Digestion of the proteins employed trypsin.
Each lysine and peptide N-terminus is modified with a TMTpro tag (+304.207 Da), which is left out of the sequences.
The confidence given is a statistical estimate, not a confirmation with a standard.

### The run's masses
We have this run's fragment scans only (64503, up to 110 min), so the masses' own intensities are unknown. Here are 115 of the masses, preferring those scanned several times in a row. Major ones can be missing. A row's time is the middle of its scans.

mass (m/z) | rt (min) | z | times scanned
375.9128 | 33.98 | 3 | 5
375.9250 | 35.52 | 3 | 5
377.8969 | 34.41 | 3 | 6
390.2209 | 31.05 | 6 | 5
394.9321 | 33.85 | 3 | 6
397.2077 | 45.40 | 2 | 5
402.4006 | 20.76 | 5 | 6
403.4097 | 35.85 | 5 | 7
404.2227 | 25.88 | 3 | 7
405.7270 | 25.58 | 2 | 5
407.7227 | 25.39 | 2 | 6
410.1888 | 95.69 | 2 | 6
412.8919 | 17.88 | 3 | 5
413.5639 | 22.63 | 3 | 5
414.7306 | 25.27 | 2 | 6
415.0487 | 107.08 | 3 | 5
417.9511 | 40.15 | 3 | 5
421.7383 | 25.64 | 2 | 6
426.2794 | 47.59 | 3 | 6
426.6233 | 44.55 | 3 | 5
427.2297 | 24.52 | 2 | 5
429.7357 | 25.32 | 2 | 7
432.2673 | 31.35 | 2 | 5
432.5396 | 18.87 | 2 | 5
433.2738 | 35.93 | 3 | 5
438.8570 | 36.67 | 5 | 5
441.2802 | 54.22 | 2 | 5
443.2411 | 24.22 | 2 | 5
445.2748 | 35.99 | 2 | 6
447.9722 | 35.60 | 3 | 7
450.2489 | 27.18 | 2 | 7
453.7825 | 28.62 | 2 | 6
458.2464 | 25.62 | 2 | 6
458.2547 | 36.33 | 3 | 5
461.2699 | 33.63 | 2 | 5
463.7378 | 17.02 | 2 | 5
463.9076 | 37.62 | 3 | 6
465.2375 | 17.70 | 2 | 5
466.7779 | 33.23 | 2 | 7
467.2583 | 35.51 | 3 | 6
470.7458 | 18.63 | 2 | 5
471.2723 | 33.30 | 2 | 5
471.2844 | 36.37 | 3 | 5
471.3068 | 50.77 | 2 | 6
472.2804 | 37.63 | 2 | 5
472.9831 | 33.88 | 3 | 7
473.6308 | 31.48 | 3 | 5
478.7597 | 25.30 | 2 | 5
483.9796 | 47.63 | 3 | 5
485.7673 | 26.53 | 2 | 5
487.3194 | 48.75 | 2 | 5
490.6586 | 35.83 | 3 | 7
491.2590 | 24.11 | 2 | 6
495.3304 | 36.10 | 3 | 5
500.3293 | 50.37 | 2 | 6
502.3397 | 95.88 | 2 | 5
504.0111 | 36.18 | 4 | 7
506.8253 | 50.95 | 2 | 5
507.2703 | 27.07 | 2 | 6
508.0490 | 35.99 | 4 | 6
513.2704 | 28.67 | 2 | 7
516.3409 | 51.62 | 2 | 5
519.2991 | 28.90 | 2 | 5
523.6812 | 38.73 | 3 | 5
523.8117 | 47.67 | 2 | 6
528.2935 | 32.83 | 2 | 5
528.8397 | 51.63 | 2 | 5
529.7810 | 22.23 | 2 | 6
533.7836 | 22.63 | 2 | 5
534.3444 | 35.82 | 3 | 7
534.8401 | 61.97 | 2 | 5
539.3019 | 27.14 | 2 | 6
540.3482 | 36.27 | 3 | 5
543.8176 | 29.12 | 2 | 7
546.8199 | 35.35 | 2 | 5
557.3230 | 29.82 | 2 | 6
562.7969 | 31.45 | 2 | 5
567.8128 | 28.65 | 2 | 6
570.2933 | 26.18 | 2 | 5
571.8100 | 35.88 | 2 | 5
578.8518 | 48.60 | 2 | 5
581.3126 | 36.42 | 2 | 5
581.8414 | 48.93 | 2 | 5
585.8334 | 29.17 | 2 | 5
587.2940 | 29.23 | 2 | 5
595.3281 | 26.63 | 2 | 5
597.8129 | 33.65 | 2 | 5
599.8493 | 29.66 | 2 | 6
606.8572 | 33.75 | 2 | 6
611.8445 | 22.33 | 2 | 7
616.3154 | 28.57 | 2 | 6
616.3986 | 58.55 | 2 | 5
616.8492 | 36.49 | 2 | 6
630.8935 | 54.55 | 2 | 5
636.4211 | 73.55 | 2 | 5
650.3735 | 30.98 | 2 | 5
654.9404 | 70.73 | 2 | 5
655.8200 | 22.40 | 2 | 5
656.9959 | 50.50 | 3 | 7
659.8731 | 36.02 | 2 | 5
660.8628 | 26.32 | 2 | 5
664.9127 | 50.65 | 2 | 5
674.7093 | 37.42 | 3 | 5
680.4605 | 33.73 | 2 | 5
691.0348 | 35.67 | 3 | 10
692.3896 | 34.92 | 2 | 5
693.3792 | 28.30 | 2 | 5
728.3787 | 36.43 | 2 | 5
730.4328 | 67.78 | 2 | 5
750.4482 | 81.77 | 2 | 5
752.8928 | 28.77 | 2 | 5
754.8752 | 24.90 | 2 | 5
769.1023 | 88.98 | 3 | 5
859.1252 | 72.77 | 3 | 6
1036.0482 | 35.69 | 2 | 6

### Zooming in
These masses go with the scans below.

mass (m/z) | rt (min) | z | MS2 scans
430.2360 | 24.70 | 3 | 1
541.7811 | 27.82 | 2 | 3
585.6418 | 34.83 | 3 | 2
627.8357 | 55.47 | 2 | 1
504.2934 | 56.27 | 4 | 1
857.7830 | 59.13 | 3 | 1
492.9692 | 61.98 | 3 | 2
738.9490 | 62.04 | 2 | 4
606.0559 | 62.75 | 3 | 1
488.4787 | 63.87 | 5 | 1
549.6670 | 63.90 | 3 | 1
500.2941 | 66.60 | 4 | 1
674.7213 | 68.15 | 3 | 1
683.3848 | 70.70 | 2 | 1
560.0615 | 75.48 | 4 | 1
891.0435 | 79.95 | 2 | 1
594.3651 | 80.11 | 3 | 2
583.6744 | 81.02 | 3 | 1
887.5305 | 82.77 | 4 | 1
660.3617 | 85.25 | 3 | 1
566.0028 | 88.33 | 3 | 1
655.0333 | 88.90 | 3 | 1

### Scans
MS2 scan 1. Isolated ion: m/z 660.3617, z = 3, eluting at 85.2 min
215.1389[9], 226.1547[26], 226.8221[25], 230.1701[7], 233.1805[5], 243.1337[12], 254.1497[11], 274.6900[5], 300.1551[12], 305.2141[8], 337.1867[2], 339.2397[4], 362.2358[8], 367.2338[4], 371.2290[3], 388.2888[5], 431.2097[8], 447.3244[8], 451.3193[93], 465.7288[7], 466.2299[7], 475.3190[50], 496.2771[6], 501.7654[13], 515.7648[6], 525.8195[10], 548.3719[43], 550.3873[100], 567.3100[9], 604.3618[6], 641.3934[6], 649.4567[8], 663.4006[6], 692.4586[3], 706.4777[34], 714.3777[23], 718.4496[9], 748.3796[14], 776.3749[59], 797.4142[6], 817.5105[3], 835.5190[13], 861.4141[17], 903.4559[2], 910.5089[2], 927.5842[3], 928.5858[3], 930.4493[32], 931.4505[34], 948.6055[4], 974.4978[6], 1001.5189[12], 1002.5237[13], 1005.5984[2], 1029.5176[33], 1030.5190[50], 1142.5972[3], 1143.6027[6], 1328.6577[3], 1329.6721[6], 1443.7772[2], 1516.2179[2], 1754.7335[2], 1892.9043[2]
Best hit: FDFM(ox)ITQLDPK (confidence 0.98)
Peak identities:
451.3193 → y1+
548.3719 → y2+
274.6900 → y2++
663.4006 → y3+
1005.5984 → y6+
567.3100 → b2+
714.3777 → b3+
861.4141 → b4+
974.4978 → b5+
797.4142 → b4-CH4SO+
305.2141 → intact tag

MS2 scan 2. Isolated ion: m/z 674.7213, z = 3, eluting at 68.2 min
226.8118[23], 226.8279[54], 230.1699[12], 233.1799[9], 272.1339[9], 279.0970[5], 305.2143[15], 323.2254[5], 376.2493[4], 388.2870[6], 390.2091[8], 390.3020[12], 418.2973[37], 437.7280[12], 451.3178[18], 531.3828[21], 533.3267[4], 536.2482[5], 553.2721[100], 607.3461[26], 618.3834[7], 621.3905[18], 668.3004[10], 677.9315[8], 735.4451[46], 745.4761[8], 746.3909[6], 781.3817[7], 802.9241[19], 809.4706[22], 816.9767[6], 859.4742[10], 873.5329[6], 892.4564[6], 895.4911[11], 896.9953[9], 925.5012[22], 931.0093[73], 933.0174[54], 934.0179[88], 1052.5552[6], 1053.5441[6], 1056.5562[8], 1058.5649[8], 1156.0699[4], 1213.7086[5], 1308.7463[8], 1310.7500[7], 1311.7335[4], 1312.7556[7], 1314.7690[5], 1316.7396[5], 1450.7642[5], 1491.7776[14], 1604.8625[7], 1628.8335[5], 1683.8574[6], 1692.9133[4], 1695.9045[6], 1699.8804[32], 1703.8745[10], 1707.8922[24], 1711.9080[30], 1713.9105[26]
Best hit: LIYDKIDYTNR (confidence 0.99)
Peak identities:
390.2091 → y3+
553.2721 → y4+
668.3004 → y5+
781.3817 → y6+
607.3461 → y7++
1491.7776 → y9+
746.3909 → y9++
1604.8625 → y10+
802.9241 → y10++
418.2973 → b1+
531.3828 → b2+
809.4706 → b4+
621.3905 → b5++
677.9315 → b6++
735.4451 → b7++
816.9767 → b8++
272.1339 → y2-NH3+
536.2482 → y4-NH3+
390.3020 → a1+
305.2143 → intact tag

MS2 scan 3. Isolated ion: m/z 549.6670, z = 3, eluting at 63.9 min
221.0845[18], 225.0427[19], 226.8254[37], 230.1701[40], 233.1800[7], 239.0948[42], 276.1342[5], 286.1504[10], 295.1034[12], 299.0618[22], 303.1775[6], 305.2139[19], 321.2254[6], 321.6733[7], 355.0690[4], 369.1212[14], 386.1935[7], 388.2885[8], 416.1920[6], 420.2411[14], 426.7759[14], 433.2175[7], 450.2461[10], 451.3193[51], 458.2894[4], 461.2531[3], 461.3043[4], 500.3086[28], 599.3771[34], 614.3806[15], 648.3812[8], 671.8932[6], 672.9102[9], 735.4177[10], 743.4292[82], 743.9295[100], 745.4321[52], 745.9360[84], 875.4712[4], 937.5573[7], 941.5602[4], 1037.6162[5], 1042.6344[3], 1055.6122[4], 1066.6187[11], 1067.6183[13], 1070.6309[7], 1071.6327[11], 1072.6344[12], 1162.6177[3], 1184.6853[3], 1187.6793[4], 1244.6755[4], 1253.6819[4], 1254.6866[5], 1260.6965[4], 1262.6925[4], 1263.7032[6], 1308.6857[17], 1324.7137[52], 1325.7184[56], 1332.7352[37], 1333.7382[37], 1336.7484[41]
Best hit: DKFVVFQR (confidence 0.90)
Peak identities:
303.1775 → y2+
450.2461 → y3+
648.3812 → y5+
614.3806 → y7++
420.2411 → b1+
426.7759 → b2++
500.3086 → b3++
599.3771 → b5++
672.9102 → b6++
286.1504 → y2-NH3+
433.2175 → y3-NH3+
305.2139 → intact tag

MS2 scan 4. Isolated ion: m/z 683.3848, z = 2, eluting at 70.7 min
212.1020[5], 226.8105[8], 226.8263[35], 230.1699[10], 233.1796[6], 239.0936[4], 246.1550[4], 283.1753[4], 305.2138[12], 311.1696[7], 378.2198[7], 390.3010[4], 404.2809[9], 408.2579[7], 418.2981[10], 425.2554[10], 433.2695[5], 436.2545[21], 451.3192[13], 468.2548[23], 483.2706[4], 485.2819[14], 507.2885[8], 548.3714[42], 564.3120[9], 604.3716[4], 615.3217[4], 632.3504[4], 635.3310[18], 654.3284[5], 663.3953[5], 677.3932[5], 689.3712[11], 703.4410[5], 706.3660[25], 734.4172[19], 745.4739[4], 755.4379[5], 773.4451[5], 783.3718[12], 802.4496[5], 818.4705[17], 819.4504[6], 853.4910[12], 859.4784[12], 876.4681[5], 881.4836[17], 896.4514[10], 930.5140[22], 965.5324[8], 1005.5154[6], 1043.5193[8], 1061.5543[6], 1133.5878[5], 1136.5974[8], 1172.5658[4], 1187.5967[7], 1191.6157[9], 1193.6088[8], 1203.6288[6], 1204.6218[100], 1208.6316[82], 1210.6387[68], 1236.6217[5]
Best hit: MAGLGFPGGVR (confidence 0.99)
Peak identities:
485.2819 → y5+
632.3504 → y6+
689.3712 → y7+
802.4496 → y8+
859.4784 → y9+
930.5140 → y10+
436.2545 → b1+
507.2885 → b2+
564.3120 → b3+
677.3932 → b4+
734.4172 → b5+
881.4836 → b6+
468.2548 → y5-NH3+
615.3217 → y6-NH3+
408.2579 → a1+
853.4910 → a6+
212.1020 → int PGG
311.1696 → int PGGV
305.2138 → intact tag
Probably mixed in: QSDALGEFIENDHLR, charge 3, m/z 683.35; its peaks: b3+ 635.3310, y5+ 654.3284, b4+ 706.3660, y6+ 783.3718, b5+ 819.4504, b6+ 876.4681, y7+ 896.4514, b7+ 1005.5154, y8+ 1043.5193, y9+ 1172.5658

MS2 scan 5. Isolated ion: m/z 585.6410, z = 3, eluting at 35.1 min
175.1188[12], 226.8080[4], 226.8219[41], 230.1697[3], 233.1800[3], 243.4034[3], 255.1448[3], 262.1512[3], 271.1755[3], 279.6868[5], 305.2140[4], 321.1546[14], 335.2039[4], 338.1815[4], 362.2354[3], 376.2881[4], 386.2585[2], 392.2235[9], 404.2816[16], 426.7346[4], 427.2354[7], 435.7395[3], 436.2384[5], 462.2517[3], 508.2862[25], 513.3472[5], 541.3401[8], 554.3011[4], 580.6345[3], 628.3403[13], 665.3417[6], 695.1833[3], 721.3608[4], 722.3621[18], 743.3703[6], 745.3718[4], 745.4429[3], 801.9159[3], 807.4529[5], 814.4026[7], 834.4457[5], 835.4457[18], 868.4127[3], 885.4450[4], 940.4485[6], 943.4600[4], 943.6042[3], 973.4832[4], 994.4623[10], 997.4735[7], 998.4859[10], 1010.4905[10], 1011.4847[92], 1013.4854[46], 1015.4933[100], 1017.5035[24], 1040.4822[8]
Best hit: VHQNSAAN(deam)GGELPR (confidence 0.99)
Peak identities:
175.1188 → y1+
628.3403 → y6+
743.3703 → y7+
814.4026 → y8+
885.4450 → y9+
404.2816 → b1+
541.3401 → b2+
271.1755 → b2++
335.2039 → b3++
392.2235 → b4++
435.7395 → b5++
255.1448 → y2-NH3+
868.4127 → y9-NH3+
426.7346 → b5-H2O++
462.2517 → b6-H2O++
376.2881 → a1+
513.3472 → a2+
305.2140 → intact tag

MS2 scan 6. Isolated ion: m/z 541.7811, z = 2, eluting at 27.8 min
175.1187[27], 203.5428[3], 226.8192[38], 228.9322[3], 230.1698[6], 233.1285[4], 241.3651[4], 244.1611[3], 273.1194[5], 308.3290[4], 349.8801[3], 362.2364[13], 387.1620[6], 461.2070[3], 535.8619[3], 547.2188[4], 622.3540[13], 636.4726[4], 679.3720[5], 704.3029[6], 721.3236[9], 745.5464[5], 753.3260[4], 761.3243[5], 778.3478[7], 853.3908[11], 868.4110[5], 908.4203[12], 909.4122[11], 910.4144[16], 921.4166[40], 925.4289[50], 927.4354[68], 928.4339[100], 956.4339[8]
Best hit: GPYGNDR (confidence 0.90)
Peak identities:
175.1187 → y1+
461.2070 → y4+
721.3236 → y6+
362.2364 → b1+
622.3540 → b3+
679.3720 → b4+
273.1194 → y2-NH3+
387.1620 → y3-NH3+
704.3029 → y6-NH3+

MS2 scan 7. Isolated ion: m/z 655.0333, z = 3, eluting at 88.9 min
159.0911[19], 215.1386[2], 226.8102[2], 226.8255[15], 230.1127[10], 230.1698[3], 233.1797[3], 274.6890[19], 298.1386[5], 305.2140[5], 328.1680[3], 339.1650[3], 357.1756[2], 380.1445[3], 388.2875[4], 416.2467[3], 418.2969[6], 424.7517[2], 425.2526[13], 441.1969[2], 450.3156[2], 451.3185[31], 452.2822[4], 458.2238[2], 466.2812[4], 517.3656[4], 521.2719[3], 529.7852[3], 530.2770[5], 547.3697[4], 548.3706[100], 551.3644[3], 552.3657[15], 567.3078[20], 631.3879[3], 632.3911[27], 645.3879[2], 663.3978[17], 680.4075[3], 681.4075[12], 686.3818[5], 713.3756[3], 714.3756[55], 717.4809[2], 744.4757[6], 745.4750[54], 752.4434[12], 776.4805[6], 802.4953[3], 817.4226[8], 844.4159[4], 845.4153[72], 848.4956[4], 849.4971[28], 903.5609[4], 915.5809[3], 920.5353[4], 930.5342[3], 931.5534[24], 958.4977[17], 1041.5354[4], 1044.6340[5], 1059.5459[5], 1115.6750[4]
Compared with scan 1, this peptide measures about 15.99 Da lighter. Recurring here: scan 1's b2+, b3+, y1+, y2+, y2++ and y3+. Shifted by that mass: that scan's b4+ to 845.4153, b5+ to 958.4977.
Best hit: FDFMITQLDPK (confidence 0.99)
Peak identities:
451.3185 → y1+
548.3706 → y2+
274.6890 → y2++
663.3978 → y3+
776.4805 → y4+
452.2822 → b1+
567.3078 → b2+
714.3756 → b3+
845.4153 → b4+
958.4977 → b5+
1059.5459 → b6+
645.3879 → y3-H2O+
1041.5354 → b6-H2O+
686.3818 → a3+
817.4226 → a4+
215.1386 → int IT
230.1127 → int TQ
357.1756 → int QLD
458.2238 → int TQLD
305.2140 → intact tag
Probably mixed in: IVDIWLAPAETK, charge 3, m/z 655.40; its peaks: b2+ 517.3656, y2+ 552.3657, b3+ 632.3911, y3+ 681.4075, b4+ 745.4750, y4+ 752.4434, y5+ 849.4971, y6+ 920.5353, b5+ 931.5534, b6+ 1044.6340, b7+ 1115.6750

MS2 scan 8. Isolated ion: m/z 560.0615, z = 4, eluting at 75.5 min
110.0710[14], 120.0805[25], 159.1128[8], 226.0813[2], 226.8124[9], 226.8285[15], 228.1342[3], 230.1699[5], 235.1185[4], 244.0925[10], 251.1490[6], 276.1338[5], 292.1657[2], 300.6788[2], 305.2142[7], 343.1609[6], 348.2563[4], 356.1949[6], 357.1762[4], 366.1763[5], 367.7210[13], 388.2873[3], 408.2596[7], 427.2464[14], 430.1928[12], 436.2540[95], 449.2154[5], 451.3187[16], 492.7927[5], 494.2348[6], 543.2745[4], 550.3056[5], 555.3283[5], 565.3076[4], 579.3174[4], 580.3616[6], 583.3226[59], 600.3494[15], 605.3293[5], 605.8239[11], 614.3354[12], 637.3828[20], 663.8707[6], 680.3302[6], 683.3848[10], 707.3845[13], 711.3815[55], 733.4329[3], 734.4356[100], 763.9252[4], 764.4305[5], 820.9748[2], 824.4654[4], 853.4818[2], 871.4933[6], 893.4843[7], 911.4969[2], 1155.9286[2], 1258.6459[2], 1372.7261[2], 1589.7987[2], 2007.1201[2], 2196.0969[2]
Best hit: MFQLSVQDIHPGEK (confidence 0.99)
Peak identities:
451.3187 → y1+
580.3616 → y2+
637.3828 → y3+
734.4356 → y4+
367.7210 → y4++
871.4933 → y5+
492.7927 → y6++
550.3056 → y7++
614.3354 → y8++
663.8707 → y9++
707.3845 → y10++
763.9252 → y11++
436.2540 → b1+
583.3226 → b2+
711.3815 → b3+
824.4654 → b4+
911.4969 → b5+
853.4818 → y5-H2O+
427.2464 → y5-H2O++
605.3293 → y8-H2O++
605.8239 → y8-NH3++
565.3076 → b2-H2O+
893.4843 → b5-H2O+
408.2596 → a1+
555.3283 → a2+
683.3848 → a3+
228.1342 → int VQ
235.1185 → int HP
244.0925 → int QD
251.1490 → int IH
276.1338 → int FQ
343.1609 → int VQD
357.1762 → int QDI
366.1763 → int DIH
430.1928 → int SVQD
494.2348 → int QDIH
110.0710 → immonium H
120.0805 → immonium F
305.2142 → intact tag
764.4305 → y11++ M+1

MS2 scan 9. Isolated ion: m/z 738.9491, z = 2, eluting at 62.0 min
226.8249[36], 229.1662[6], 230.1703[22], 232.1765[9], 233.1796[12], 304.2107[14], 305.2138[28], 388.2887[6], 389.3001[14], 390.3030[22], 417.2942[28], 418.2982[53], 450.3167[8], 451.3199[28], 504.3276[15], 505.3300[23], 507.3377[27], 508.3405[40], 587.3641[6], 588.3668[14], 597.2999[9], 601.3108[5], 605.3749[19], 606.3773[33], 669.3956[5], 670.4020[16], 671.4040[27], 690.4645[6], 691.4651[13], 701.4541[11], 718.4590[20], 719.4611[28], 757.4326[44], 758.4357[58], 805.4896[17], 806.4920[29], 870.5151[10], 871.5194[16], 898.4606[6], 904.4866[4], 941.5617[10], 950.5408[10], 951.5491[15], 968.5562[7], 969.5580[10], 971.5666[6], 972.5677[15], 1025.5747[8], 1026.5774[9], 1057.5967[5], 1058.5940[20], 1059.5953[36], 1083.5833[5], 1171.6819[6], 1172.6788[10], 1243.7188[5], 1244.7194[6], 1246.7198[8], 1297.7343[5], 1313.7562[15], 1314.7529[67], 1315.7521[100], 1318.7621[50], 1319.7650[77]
Best hit: LSTISYGK (confidence 0.99)
Peak identities:
451.3199 → y1+
508.3405 → y2+
671.4040 → y3+
758.4357 → y4+
871.5194 → y5+
972.5677 → y6+
1059.5953 → y7+
418.2982 → b1+
505.3300 → b2+
606.3773 → b3+
719.4611 → b4+
806.4920 → b5+
969.5580 → b6+
1026.5774 → b7+
588.3668 → b3-H2O+
701.4541 → b4-H2O+
951.5491 → b6-H2O+
390.3030 → a1+
691.4651 → a4+
941.5617 → a6+
305.2138 → intact tag

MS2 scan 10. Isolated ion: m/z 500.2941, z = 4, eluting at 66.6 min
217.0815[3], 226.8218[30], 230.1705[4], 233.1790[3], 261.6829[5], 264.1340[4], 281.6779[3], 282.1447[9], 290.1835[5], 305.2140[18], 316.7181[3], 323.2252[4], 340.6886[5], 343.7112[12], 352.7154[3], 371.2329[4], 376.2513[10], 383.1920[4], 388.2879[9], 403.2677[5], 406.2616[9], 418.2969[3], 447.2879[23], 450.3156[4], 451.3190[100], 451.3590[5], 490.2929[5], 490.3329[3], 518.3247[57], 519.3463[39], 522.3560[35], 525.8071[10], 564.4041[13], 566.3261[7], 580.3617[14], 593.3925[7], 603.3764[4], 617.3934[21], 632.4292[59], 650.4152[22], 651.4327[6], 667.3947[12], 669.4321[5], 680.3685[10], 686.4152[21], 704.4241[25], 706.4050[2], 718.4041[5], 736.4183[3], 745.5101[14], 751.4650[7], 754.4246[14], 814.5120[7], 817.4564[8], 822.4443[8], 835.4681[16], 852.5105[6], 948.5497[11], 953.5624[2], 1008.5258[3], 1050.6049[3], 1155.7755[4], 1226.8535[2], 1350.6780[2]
Best hit: AAAVSMIPTTTGAAK (confidence 0.99)
Peak identities:
451.3190 → y1+
522.3560 → y2+
261.6829 → y2++
593.3925 → y3+
650.4152 → y4+
751.4650 → y5+
852.5105 → y6+
953.5624 → y7+
1050.6049 → y8+
525.8071 → y8++
376.2513 → b1+
447.2879 → b2+
518.3247 → b3+
617.3934 → b4+
704.4241 → b5+
835.4681 → b6+
948.5497 → b7+
686.4152 → b5-H2O+
817.4564 → b6-H2O+
490.3329 → a3+
305.2140 → intact tag
Probably mixed in: TLLLSSEK, charge 3, m/z 500.32; its peaks: b2+ 519.3463, y2+ 580.3617, b3+ 632.4292, y3+ 667.3947, b4+ 745.5101, y4+ 754.4246

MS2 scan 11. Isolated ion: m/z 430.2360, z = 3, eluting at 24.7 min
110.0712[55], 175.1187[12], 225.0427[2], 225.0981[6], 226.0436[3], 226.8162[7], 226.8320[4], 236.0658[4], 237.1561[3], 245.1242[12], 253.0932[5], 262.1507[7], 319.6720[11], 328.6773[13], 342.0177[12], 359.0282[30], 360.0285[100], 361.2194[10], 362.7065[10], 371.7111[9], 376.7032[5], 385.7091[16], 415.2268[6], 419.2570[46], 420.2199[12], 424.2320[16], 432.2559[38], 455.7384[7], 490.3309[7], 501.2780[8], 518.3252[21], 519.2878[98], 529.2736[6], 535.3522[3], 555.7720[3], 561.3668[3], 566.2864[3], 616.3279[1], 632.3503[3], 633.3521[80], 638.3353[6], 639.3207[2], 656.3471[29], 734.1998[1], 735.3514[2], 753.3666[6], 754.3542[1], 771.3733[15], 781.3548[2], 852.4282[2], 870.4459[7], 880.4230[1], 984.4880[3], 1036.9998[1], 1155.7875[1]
Best hit: NVDHSAVSR (confidence 0.99)
Peak identities:
175.1187 → y1+
262.1507 → y2+
361.2194 → y3+
432.2559 → y4+
519.2878 → y5+
656.3471 → y6+
328.6773 → y6++
771.3733 → y7+
870.4459 → y8+
419.2570 → b1+
518.3252 → b2+
633.3521 → b3+
385.7091 → b4++
245.1242 → y2-NH3+
415.2268 → y4-NH3+
501.2780 → y5-H2O+
638.3353 → y6-H2O+
639.3207 → y6-NH3+
319.6720 → y6-H2O++
753.3666 → y7-H2O+
754.3542 → y7-NH3+
852.4282 → y8-H2O+
616.3279 → b3-NH3+
376.7032 → b4-H2O++
420.2199 → b5-H2O++
455.7384 → b6-H2O++
490.3309 → a2+
424.2320 → precursor-H2O+++
225.0981 → int HS
253.0932 → int DH
110.0712 → immonium H

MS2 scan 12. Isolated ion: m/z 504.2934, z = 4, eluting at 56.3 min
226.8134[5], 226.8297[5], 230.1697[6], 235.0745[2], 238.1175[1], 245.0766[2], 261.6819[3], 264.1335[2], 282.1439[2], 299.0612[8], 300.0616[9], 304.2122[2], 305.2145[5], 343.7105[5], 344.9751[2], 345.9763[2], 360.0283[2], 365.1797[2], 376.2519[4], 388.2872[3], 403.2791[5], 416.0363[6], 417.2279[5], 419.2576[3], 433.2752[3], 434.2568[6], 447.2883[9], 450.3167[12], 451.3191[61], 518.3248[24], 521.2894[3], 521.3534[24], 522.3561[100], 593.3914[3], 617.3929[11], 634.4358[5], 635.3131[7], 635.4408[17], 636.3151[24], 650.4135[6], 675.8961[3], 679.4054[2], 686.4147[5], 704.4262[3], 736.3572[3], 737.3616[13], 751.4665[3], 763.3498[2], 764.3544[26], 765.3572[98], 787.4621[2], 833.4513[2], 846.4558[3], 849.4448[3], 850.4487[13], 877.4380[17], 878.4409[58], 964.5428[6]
Compared with scan 10, the neutral mass is about 16.00 Da heavier. Recurring here: that scan's b4+, b5+, y1+, y2+, y2++, y3+, y4+ and y5+. Moved by the same mass: that scan's b7+ to 964.5428.
Best hit: AAAVSM(ox)IPTTTGAAK (confidence 0.99)
Peak identities:
451.3191 → y1+
522.3561 → y2+
261.6819 → y2++
593.3914 → y3+
650.4135 → y4+
751.4665 → y5+
376.2519 → b1+
447.2883 → b2+
518.3248 → b3+
617.3929 → b4+
704.4262 → b5+
964.5428 → b7+
686.4147 → b5-H2O+
787.4621 → b6-CH4SO+
833.4513 → b6-H2O+
305.2145 → intact tag

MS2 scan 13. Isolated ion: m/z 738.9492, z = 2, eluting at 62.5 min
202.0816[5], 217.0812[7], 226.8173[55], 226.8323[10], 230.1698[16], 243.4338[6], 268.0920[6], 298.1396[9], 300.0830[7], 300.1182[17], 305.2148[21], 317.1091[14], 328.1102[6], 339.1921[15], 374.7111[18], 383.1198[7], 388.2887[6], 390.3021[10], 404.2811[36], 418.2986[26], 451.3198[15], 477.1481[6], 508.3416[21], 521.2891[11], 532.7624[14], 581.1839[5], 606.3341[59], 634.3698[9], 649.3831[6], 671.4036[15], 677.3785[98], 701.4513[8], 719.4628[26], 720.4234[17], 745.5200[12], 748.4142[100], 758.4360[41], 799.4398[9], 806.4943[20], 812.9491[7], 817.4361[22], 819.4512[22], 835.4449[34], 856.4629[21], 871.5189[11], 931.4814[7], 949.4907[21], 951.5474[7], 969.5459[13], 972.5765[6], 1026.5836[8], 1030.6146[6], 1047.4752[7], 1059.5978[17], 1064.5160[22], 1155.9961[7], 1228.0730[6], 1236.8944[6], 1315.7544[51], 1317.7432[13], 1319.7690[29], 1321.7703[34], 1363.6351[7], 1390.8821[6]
Same precursor as scan 9 and at about the same time. The peaks in common include that scan's b7+, y1+, y2+, y3+, y4+, y5+, y6+ and y7+.
Best hit: LSTISYGK (confidence 0.99)
Peak identities:
451.3198 → y1+
508.3416 → y2+
671.4036 → y3+
758.4360 → y4+
871.5189 → y5+
972.5765 → y6+
1059.5978 → y7+
418.2986 → b1+
719.4628 → b4+
806.4943 → b5+
1026.5836 → b7+
701.4513 → b4-H2O+
951.5474 → b6-H2O+
390.3021 → a1+
305.2148 → intact tag

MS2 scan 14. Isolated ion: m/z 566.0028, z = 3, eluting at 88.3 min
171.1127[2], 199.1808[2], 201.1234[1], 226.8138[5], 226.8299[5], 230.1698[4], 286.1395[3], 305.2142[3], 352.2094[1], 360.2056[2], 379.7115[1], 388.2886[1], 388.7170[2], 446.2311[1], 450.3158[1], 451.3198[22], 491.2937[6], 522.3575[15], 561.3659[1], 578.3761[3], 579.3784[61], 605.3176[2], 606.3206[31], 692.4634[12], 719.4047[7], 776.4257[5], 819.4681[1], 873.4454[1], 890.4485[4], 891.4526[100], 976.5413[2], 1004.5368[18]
Best hit: WDLGDILGAK (confidence 0.99)
Peak identities:
451.3198 → y1+
522.3575 → y2+
579.3784 → y3+
692.4634 → y4+
491.2937 → b1+
606.3206 → b2+
719.4047 → b3+
776.4257 → b4+
891.4526 → b5+
1004.5368 → b6+
561.3659 → y3-H2O+
873.4454 → b5-H2O+
976.5413 → a6+
171.1127 → int LG
286.1395 → int DLG
305.2142 → intact tag

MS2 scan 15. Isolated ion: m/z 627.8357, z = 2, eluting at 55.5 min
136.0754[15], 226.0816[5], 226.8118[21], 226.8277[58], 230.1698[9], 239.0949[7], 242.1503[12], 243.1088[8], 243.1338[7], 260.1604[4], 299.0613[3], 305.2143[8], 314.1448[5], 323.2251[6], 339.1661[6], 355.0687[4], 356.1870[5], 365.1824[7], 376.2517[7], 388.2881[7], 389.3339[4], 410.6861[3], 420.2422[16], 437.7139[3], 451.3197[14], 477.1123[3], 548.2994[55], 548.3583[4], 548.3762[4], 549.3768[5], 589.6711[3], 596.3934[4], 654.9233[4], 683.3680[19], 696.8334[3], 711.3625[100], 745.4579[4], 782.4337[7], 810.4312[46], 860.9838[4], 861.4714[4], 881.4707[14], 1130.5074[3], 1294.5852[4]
Best hit: DQYVANQI (confidence 0.99)
Peak identities:
260.1604 → y2+
420.2422 → b1+
548.2994 → b2+
711.3625 → b3+
810.4312 → b4+
881.4707 → b5+
242.1503 → y2-H2O+
243.1338 → y2-NH3+
683.3680 → a3+
782.4337 → a4+
243.1088 → int NQ
314.1448 → int ANQ
136.0754 → immonium Y
305.2143 → intact tag

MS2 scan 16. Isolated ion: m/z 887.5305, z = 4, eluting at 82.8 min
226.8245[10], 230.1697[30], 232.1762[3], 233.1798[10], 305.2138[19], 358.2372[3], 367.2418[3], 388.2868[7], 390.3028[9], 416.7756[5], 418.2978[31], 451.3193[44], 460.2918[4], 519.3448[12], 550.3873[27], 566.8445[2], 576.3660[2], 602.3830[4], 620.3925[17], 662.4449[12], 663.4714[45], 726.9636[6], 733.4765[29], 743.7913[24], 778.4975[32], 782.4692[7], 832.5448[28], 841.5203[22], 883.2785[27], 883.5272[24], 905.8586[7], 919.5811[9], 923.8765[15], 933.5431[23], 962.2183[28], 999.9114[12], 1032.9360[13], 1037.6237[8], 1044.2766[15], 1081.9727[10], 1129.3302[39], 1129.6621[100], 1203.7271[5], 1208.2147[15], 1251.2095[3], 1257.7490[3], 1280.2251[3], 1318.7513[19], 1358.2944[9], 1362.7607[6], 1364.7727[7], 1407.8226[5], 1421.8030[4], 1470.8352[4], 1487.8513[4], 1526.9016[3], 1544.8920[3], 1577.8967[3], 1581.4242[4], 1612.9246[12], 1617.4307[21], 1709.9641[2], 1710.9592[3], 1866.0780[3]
Best hit: LTTLVSNVADKDTQEKIDIVK (confidence 0.99)
Peak identities:
451.3193 → y1+
550.3873 → y2+
663.4714 → y3+
778.4975 → y4+
662.4449 → y6++
726.9636 → y7++
841.5203 → y9++
743.7913 → y11+++
1208.2147 → y13++
1257.7490 → y14++
1358.2944 → y16++
905.8586 → y16+++
1407.8226 → y17++
418.2978 → b1+
519.3448 → b2+
620.3925 → b3+
733.4765 → b4+
832.5448 → b5+
919.5811 → b6+
1203.7271 → b9+
1318.7513 → b10+
1866.0780 → b12+
933.5431 → b12++
923.8765 → b17+++
962.2183 → b18+++
999.9114 → b19+++
1032.9360 → b20+++
602.3830 → b3-H2O+
390.3028 → a1+
883.2785 → precursor-NH3++++
305.2138 → intact tag
883.5272 → precursor-NH3++++ M+1

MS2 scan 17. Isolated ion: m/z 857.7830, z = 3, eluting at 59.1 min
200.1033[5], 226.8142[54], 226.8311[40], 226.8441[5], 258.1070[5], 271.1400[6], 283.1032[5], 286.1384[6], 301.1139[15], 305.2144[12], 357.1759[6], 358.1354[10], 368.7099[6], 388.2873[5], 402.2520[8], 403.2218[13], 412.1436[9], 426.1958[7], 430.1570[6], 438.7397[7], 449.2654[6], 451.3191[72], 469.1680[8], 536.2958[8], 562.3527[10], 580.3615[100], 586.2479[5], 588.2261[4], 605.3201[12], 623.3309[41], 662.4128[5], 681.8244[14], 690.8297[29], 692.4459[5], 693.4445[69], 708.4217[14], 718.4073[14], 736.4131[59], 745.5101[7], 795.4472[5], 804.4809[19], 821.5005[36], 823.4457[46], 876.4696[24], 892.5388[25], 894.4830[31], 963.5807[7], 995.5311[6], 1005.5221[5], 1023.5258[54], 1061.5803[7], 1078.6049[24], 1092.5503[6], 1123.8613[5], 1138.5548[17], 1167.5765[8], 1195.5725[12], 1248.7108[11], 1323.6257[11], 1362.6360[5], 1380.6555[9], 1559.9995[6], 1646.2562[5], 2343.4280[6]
Best hit: GSSSISAEN(deam)GQGIDAAQLEK (confidence 0.99)
Peak identities:
451.3191 → y1+
580.3615 → y2+
693.4445 → y3+
821.5005 → y4+
892.5388 → y5+
963.5807 → y6+
1078.6049 → y7+
1248.7108 → y9+
449.2654 → b2+
536.2958 → b3+
623.3309 → b4+
736.4131 → b5+
823.4457 → b6+
894.4830 → b7+
1023.5258 → b8+
1138.5548 → b9+
1195.5725 → b10+
1323.6257 → b11+
1380.6555 → b12+
562.3527 → y2-H2O+
804.4809 → y4-NH3+
402.2520 → y4-H2O++
1061.5803 → y7-NH3+
605.3201 → b4-H2O+
718.4073 → b5-H2O+
876.4696 → b7-H2O+
1005.5221 → b8-H2O+
1362.6360 → b12-H2O+
708.4217 → a5+
795.4472 → a6+
995.5311 → a8+
1167.5765 → a10+
200.1033 → int AQ
258.1070 → int DAA
271.1400 → int AAQ
286.1384 → int GID
301.1139 → int N(deam)GQ
357.1759 → int GIDA
358.1354 → int N(deam)GQG
430.1570 → int EN(deam)GQ
305.2144 → intact tag

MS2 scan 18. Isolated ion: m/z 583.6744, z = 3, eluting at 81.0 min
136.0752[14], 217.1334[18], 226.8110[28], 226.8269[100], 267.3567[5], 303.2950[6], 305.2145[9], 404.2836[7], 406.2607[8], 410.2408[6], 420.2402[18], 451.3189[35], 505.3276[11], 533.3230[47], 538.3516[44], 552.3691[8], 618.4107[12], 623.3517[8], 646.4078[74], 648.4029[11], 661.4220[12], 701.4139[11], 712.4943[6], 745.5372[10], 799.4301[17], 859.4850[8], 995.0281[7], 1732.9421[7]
Best hit: DLIPFTGYSK (confidence 0.95)
Peak identities:
451.3189 → y1+
538.3516 → y2+
701.4139 → y3+
859.4850 → y5+
420.2402 → b1+
533.3230 → b2+
646.4078 → b3+
505.3276 → a2+
618.4107 → a3+
136.0752 → immonium Y
305.2145 → intact tag

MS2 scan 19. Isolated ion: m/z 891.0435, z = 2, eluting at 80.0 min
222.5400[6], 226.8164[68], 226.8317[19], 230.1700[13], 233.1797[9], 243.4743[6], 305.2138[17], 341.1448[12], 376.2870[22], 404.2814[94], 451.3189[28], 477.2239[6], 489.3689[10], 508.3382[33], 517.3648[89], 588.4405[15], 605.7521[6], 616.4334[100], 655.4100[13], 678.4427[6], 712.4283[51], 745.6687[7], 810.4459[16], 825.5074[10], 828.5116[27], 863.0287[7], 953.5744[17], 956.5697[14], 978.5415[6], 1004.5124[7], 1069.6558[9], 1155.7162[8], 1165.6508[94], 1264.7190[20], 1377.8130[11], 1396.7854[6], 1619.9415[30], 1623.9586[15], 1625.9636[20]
Best hit: VIVPDQIGFGK (confidence 0.99)
Peak identities:
451.3189 → y1+
508.3382 → y2+
655.4100 → y3+
712.4283 → y4+
825.5074 → y5+
953.5744 → y6+
1165.6508 → y8+
1264.7190 → y9+
1377.8130 → y10+
404.2814 → b1+
517.3648 → b2+
616.4334 → b3+
828.5116 → b5+
956.5697 → b6+
1069.6558 → b7+
376.2870 → a1+
489.3689 → a2+
588.4405 → a3+
341.1448 → int PDQ
305.2138 → intact tag

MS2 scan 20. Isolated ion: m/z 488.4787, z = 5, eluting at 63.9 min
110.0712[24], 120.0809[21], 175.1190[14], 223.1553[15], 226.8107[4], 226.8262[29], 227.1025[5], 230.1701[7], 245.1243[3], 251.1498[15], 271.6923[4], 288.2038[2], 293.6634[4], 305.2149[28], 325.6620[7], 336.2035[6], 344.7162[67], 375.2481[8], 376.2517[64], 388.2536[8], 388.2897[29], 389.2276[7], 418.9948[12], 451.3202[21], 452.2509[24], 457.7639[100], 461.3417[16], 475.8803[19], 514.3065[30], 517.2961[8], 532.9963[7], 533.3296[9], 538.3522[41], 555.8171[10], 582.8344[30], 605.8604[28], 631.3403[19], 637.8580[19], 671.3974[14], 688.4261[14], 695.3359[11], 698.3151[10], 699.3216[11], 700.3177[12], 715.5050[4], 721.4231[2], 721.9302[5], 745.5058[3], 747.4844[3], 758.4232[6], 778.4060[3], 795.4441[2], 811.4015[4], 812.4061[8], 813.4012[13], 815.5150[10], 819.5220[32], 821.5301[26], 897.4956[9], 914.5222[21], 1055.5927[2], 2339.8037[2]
Best hit: M(ox)ENFKHLPEPFRIR (confidence 0.99)
Peak identities:
175.1190 → y1+
288.2038 → y2+
688.4261 → y5+
344.7162 → y5++
914.5222 → y7+
457.7639 → y7++
514.3065 → y8++
582.8344 → y9++
532.9963 → y10+++
452.2509 → b1+
695.3359 → b3+
637.8580 → b5++
671.3974 → y5-NH3+
336.2035 → y5-NH3++
897.4956 → y7-NH3+
517.2961 → b2-CH4SO+
631.3403 → b3-CH4SO+
778.4060 → b4-CH4SO+
223.1553 → int HL-CO
227.1025 → int PE
251.1498 → int HL
110.0712 → immonium H
120.0809 → immonium F
305.2149 → intact tag
533.3296 → y10+++ M+1

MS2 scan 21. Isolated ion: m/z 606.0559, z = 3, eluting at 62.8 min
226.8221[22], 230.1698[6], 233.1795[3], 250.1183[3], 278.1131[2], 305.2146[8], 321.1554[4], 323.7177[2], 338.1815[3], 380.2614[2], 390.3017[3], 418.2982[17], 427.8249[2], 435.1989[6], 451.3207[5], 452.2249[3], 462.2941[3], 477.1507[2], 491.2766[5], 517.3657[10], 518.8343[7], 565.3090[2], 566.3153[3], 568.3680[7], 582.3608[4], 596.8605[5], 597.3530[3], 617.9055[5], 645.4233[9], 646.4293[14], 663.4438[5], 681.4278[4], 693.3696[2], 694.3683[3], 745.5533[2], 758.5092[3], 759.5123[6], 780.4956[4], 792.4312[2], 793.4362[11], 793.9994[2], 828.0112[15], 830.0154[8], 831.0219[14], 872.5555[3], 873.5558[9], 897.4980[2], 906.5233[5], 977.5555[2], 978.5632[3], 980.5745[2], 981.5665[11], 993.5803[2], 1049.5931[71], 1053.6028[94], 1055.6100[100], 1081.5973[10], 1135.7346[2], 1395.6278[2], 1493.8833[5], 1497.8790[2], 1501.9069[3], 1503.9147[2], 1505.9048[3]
Best hit: ADKIVVMK (confidence 0.90)
Peak identities:
451.3207 → y1+
582.3608 → y2+
681.4278 → y3+
780.4956 → y4+
663.4438 → y6++
491.2766 → b2+
462.2941 → b3++
518.8343 → b4++
1135.7346 → b5+
568.3680 → b5++
617.9055 → b6++
305.2146 → intact tag
Probably mixed in: LVQLNYR, charge 2, m/z 605.37; its peaks: y2+ 338.1815, y3+ 452.2249, b2+ 517.3657, y4+ 565.3090, b3+ 645.4233, y5+ 693.3696, b4+ 758.5092, y6+ 792.4312, b5+ 872.5555

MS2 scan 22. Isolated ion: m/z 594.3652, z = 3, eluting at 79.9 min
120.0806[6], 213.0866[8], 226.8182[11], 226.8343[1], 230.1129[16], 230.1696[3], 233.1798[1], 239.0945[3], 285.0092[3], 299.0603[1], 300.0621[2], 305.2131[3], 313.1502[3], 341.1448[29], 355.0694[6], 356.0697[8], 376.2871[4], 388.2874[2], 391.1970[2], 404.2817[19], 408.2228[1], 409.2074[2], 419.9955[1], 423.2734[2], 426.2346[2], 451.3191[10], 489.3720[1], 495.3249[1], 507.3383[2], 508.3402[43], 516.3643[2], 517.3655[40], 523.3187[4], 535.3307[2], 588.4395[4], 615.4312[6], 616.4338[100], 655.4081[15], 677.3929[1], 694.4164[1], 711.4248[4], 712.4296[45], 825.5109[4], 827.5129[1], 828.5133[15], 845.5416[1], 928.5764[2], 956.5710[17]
The same neutral mass as scan 19, in a different charge state and at about the same time. The peaks in common include that scan's b3+, b5+, b6+, y1+, y2+, y3+, y4+ and y5+.
Best hit: VIVPDQIGFGK (confidence 0.99)
Peak identities:
451.3191 → y1+
508.3402 → y2+
655.4081 → y3+
712.4296 → y4+
825.5109 → y5+
404.2817 → b1+
517.3655 → b2+
616.4338 → b3+
828.5133 → b5+
956.5710 → b6+
694.4164 → y4-H2O+
376.2871 → a1+
489.3720 → a2+
588.4395 → a3+
928.5764 → a6+
213.0866 → int PD
341.1448 → int PDQ
120.0806 → immonium F
305.2131 → intact tag

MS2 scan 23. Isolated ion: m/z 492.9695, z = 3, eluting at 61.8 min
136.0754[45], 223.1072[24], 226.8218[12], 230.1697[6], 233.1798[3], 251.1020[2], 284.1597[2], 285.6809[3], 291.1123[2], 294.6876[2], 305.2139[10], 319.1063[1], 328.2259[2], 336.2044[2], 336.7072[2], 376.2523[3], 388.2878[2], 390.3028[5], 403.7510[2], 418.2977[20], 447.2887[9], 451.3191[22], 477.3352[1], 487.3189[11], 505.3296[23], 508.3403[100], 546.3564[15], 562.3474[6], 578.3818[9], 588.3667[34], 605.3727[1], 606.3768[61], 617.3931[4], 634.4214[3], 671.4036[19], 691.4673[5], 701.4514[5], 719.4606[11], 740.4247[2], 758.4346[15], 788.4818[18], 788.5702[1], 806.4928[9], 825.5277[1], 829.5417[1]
The same neutral mass as scan 13, in a different charge state. Recurring here: scan 13's b1+, b4+, b5+, y1+, y2+, y3+ and y4+.
Best hit: LSTISYGK (confidence 0.99)
Peak identities:
451.3191 → y1+
508.3403 → y2+
671.4036 → y3+
336.2044 → y3++
758.4346 → y4+
418.2977 → b1+
505.3296 → b2+
606.3768 → b3+
719.4606 → b4+
806.4928 → b5+
740.4247 → y4-H2O+
487.3189 → b2-H2O+
588.3667 → b3-H2O+
701.4514 → b4-H2O+
788.4818 → b5-H2O+
390.3028 → a1+
477.3352 → a2+
578.3818 → a3+
691.4673 → a4+
223.1072 → int SY-CO
251.1020 → int SY
136.0754 → immonium Y
305.2139 → intact tag

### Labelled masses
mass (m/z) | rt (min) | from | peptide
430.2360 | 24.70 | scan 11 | NVDHSAVSR
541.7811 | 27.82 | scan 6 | GPYGNDR
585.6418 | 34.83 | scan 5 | VHQNSAAN(deam)GGELPR
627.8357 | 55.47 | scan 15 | DQYVANQI
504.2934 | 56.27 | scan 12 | AAAVSM(ox)IPTTTGAAK
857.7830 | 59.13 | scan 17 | GSSSISAEN(deam)GQGIDAAQLEK
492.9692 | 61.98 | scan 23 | LSTISYGK
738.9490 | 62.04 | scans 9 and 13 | LSTISYGK
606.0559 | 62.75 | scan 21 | ADKIVVMK
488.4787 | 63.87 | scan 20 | M(ox)ENFKHLPEPFRIR
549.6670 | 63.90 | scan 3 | DKFVVFQR
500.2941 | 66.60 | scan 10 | AAAVSMIPTTTGAAK
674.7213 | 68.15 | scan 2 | LIYDKIDYTNR
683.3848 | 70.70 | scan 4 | MAGLGFPGGVR
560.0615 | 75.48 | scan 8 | MFQLSVQDIHPGEK
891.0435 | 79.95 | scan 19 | VIVPDQIGFGK
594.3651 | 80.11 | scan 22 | VIVPDQIGFGK
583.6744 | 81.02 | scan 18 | DLIPFTGYSK
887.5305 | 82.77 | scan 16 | LTTLVSNVADKDTQEKIDIVK
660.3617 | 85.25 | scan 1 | FDFM(ox)ITQLDPK
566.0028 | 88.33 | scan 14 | WDLGDILGAK
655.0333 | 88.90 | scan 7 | FDFMITQLDPK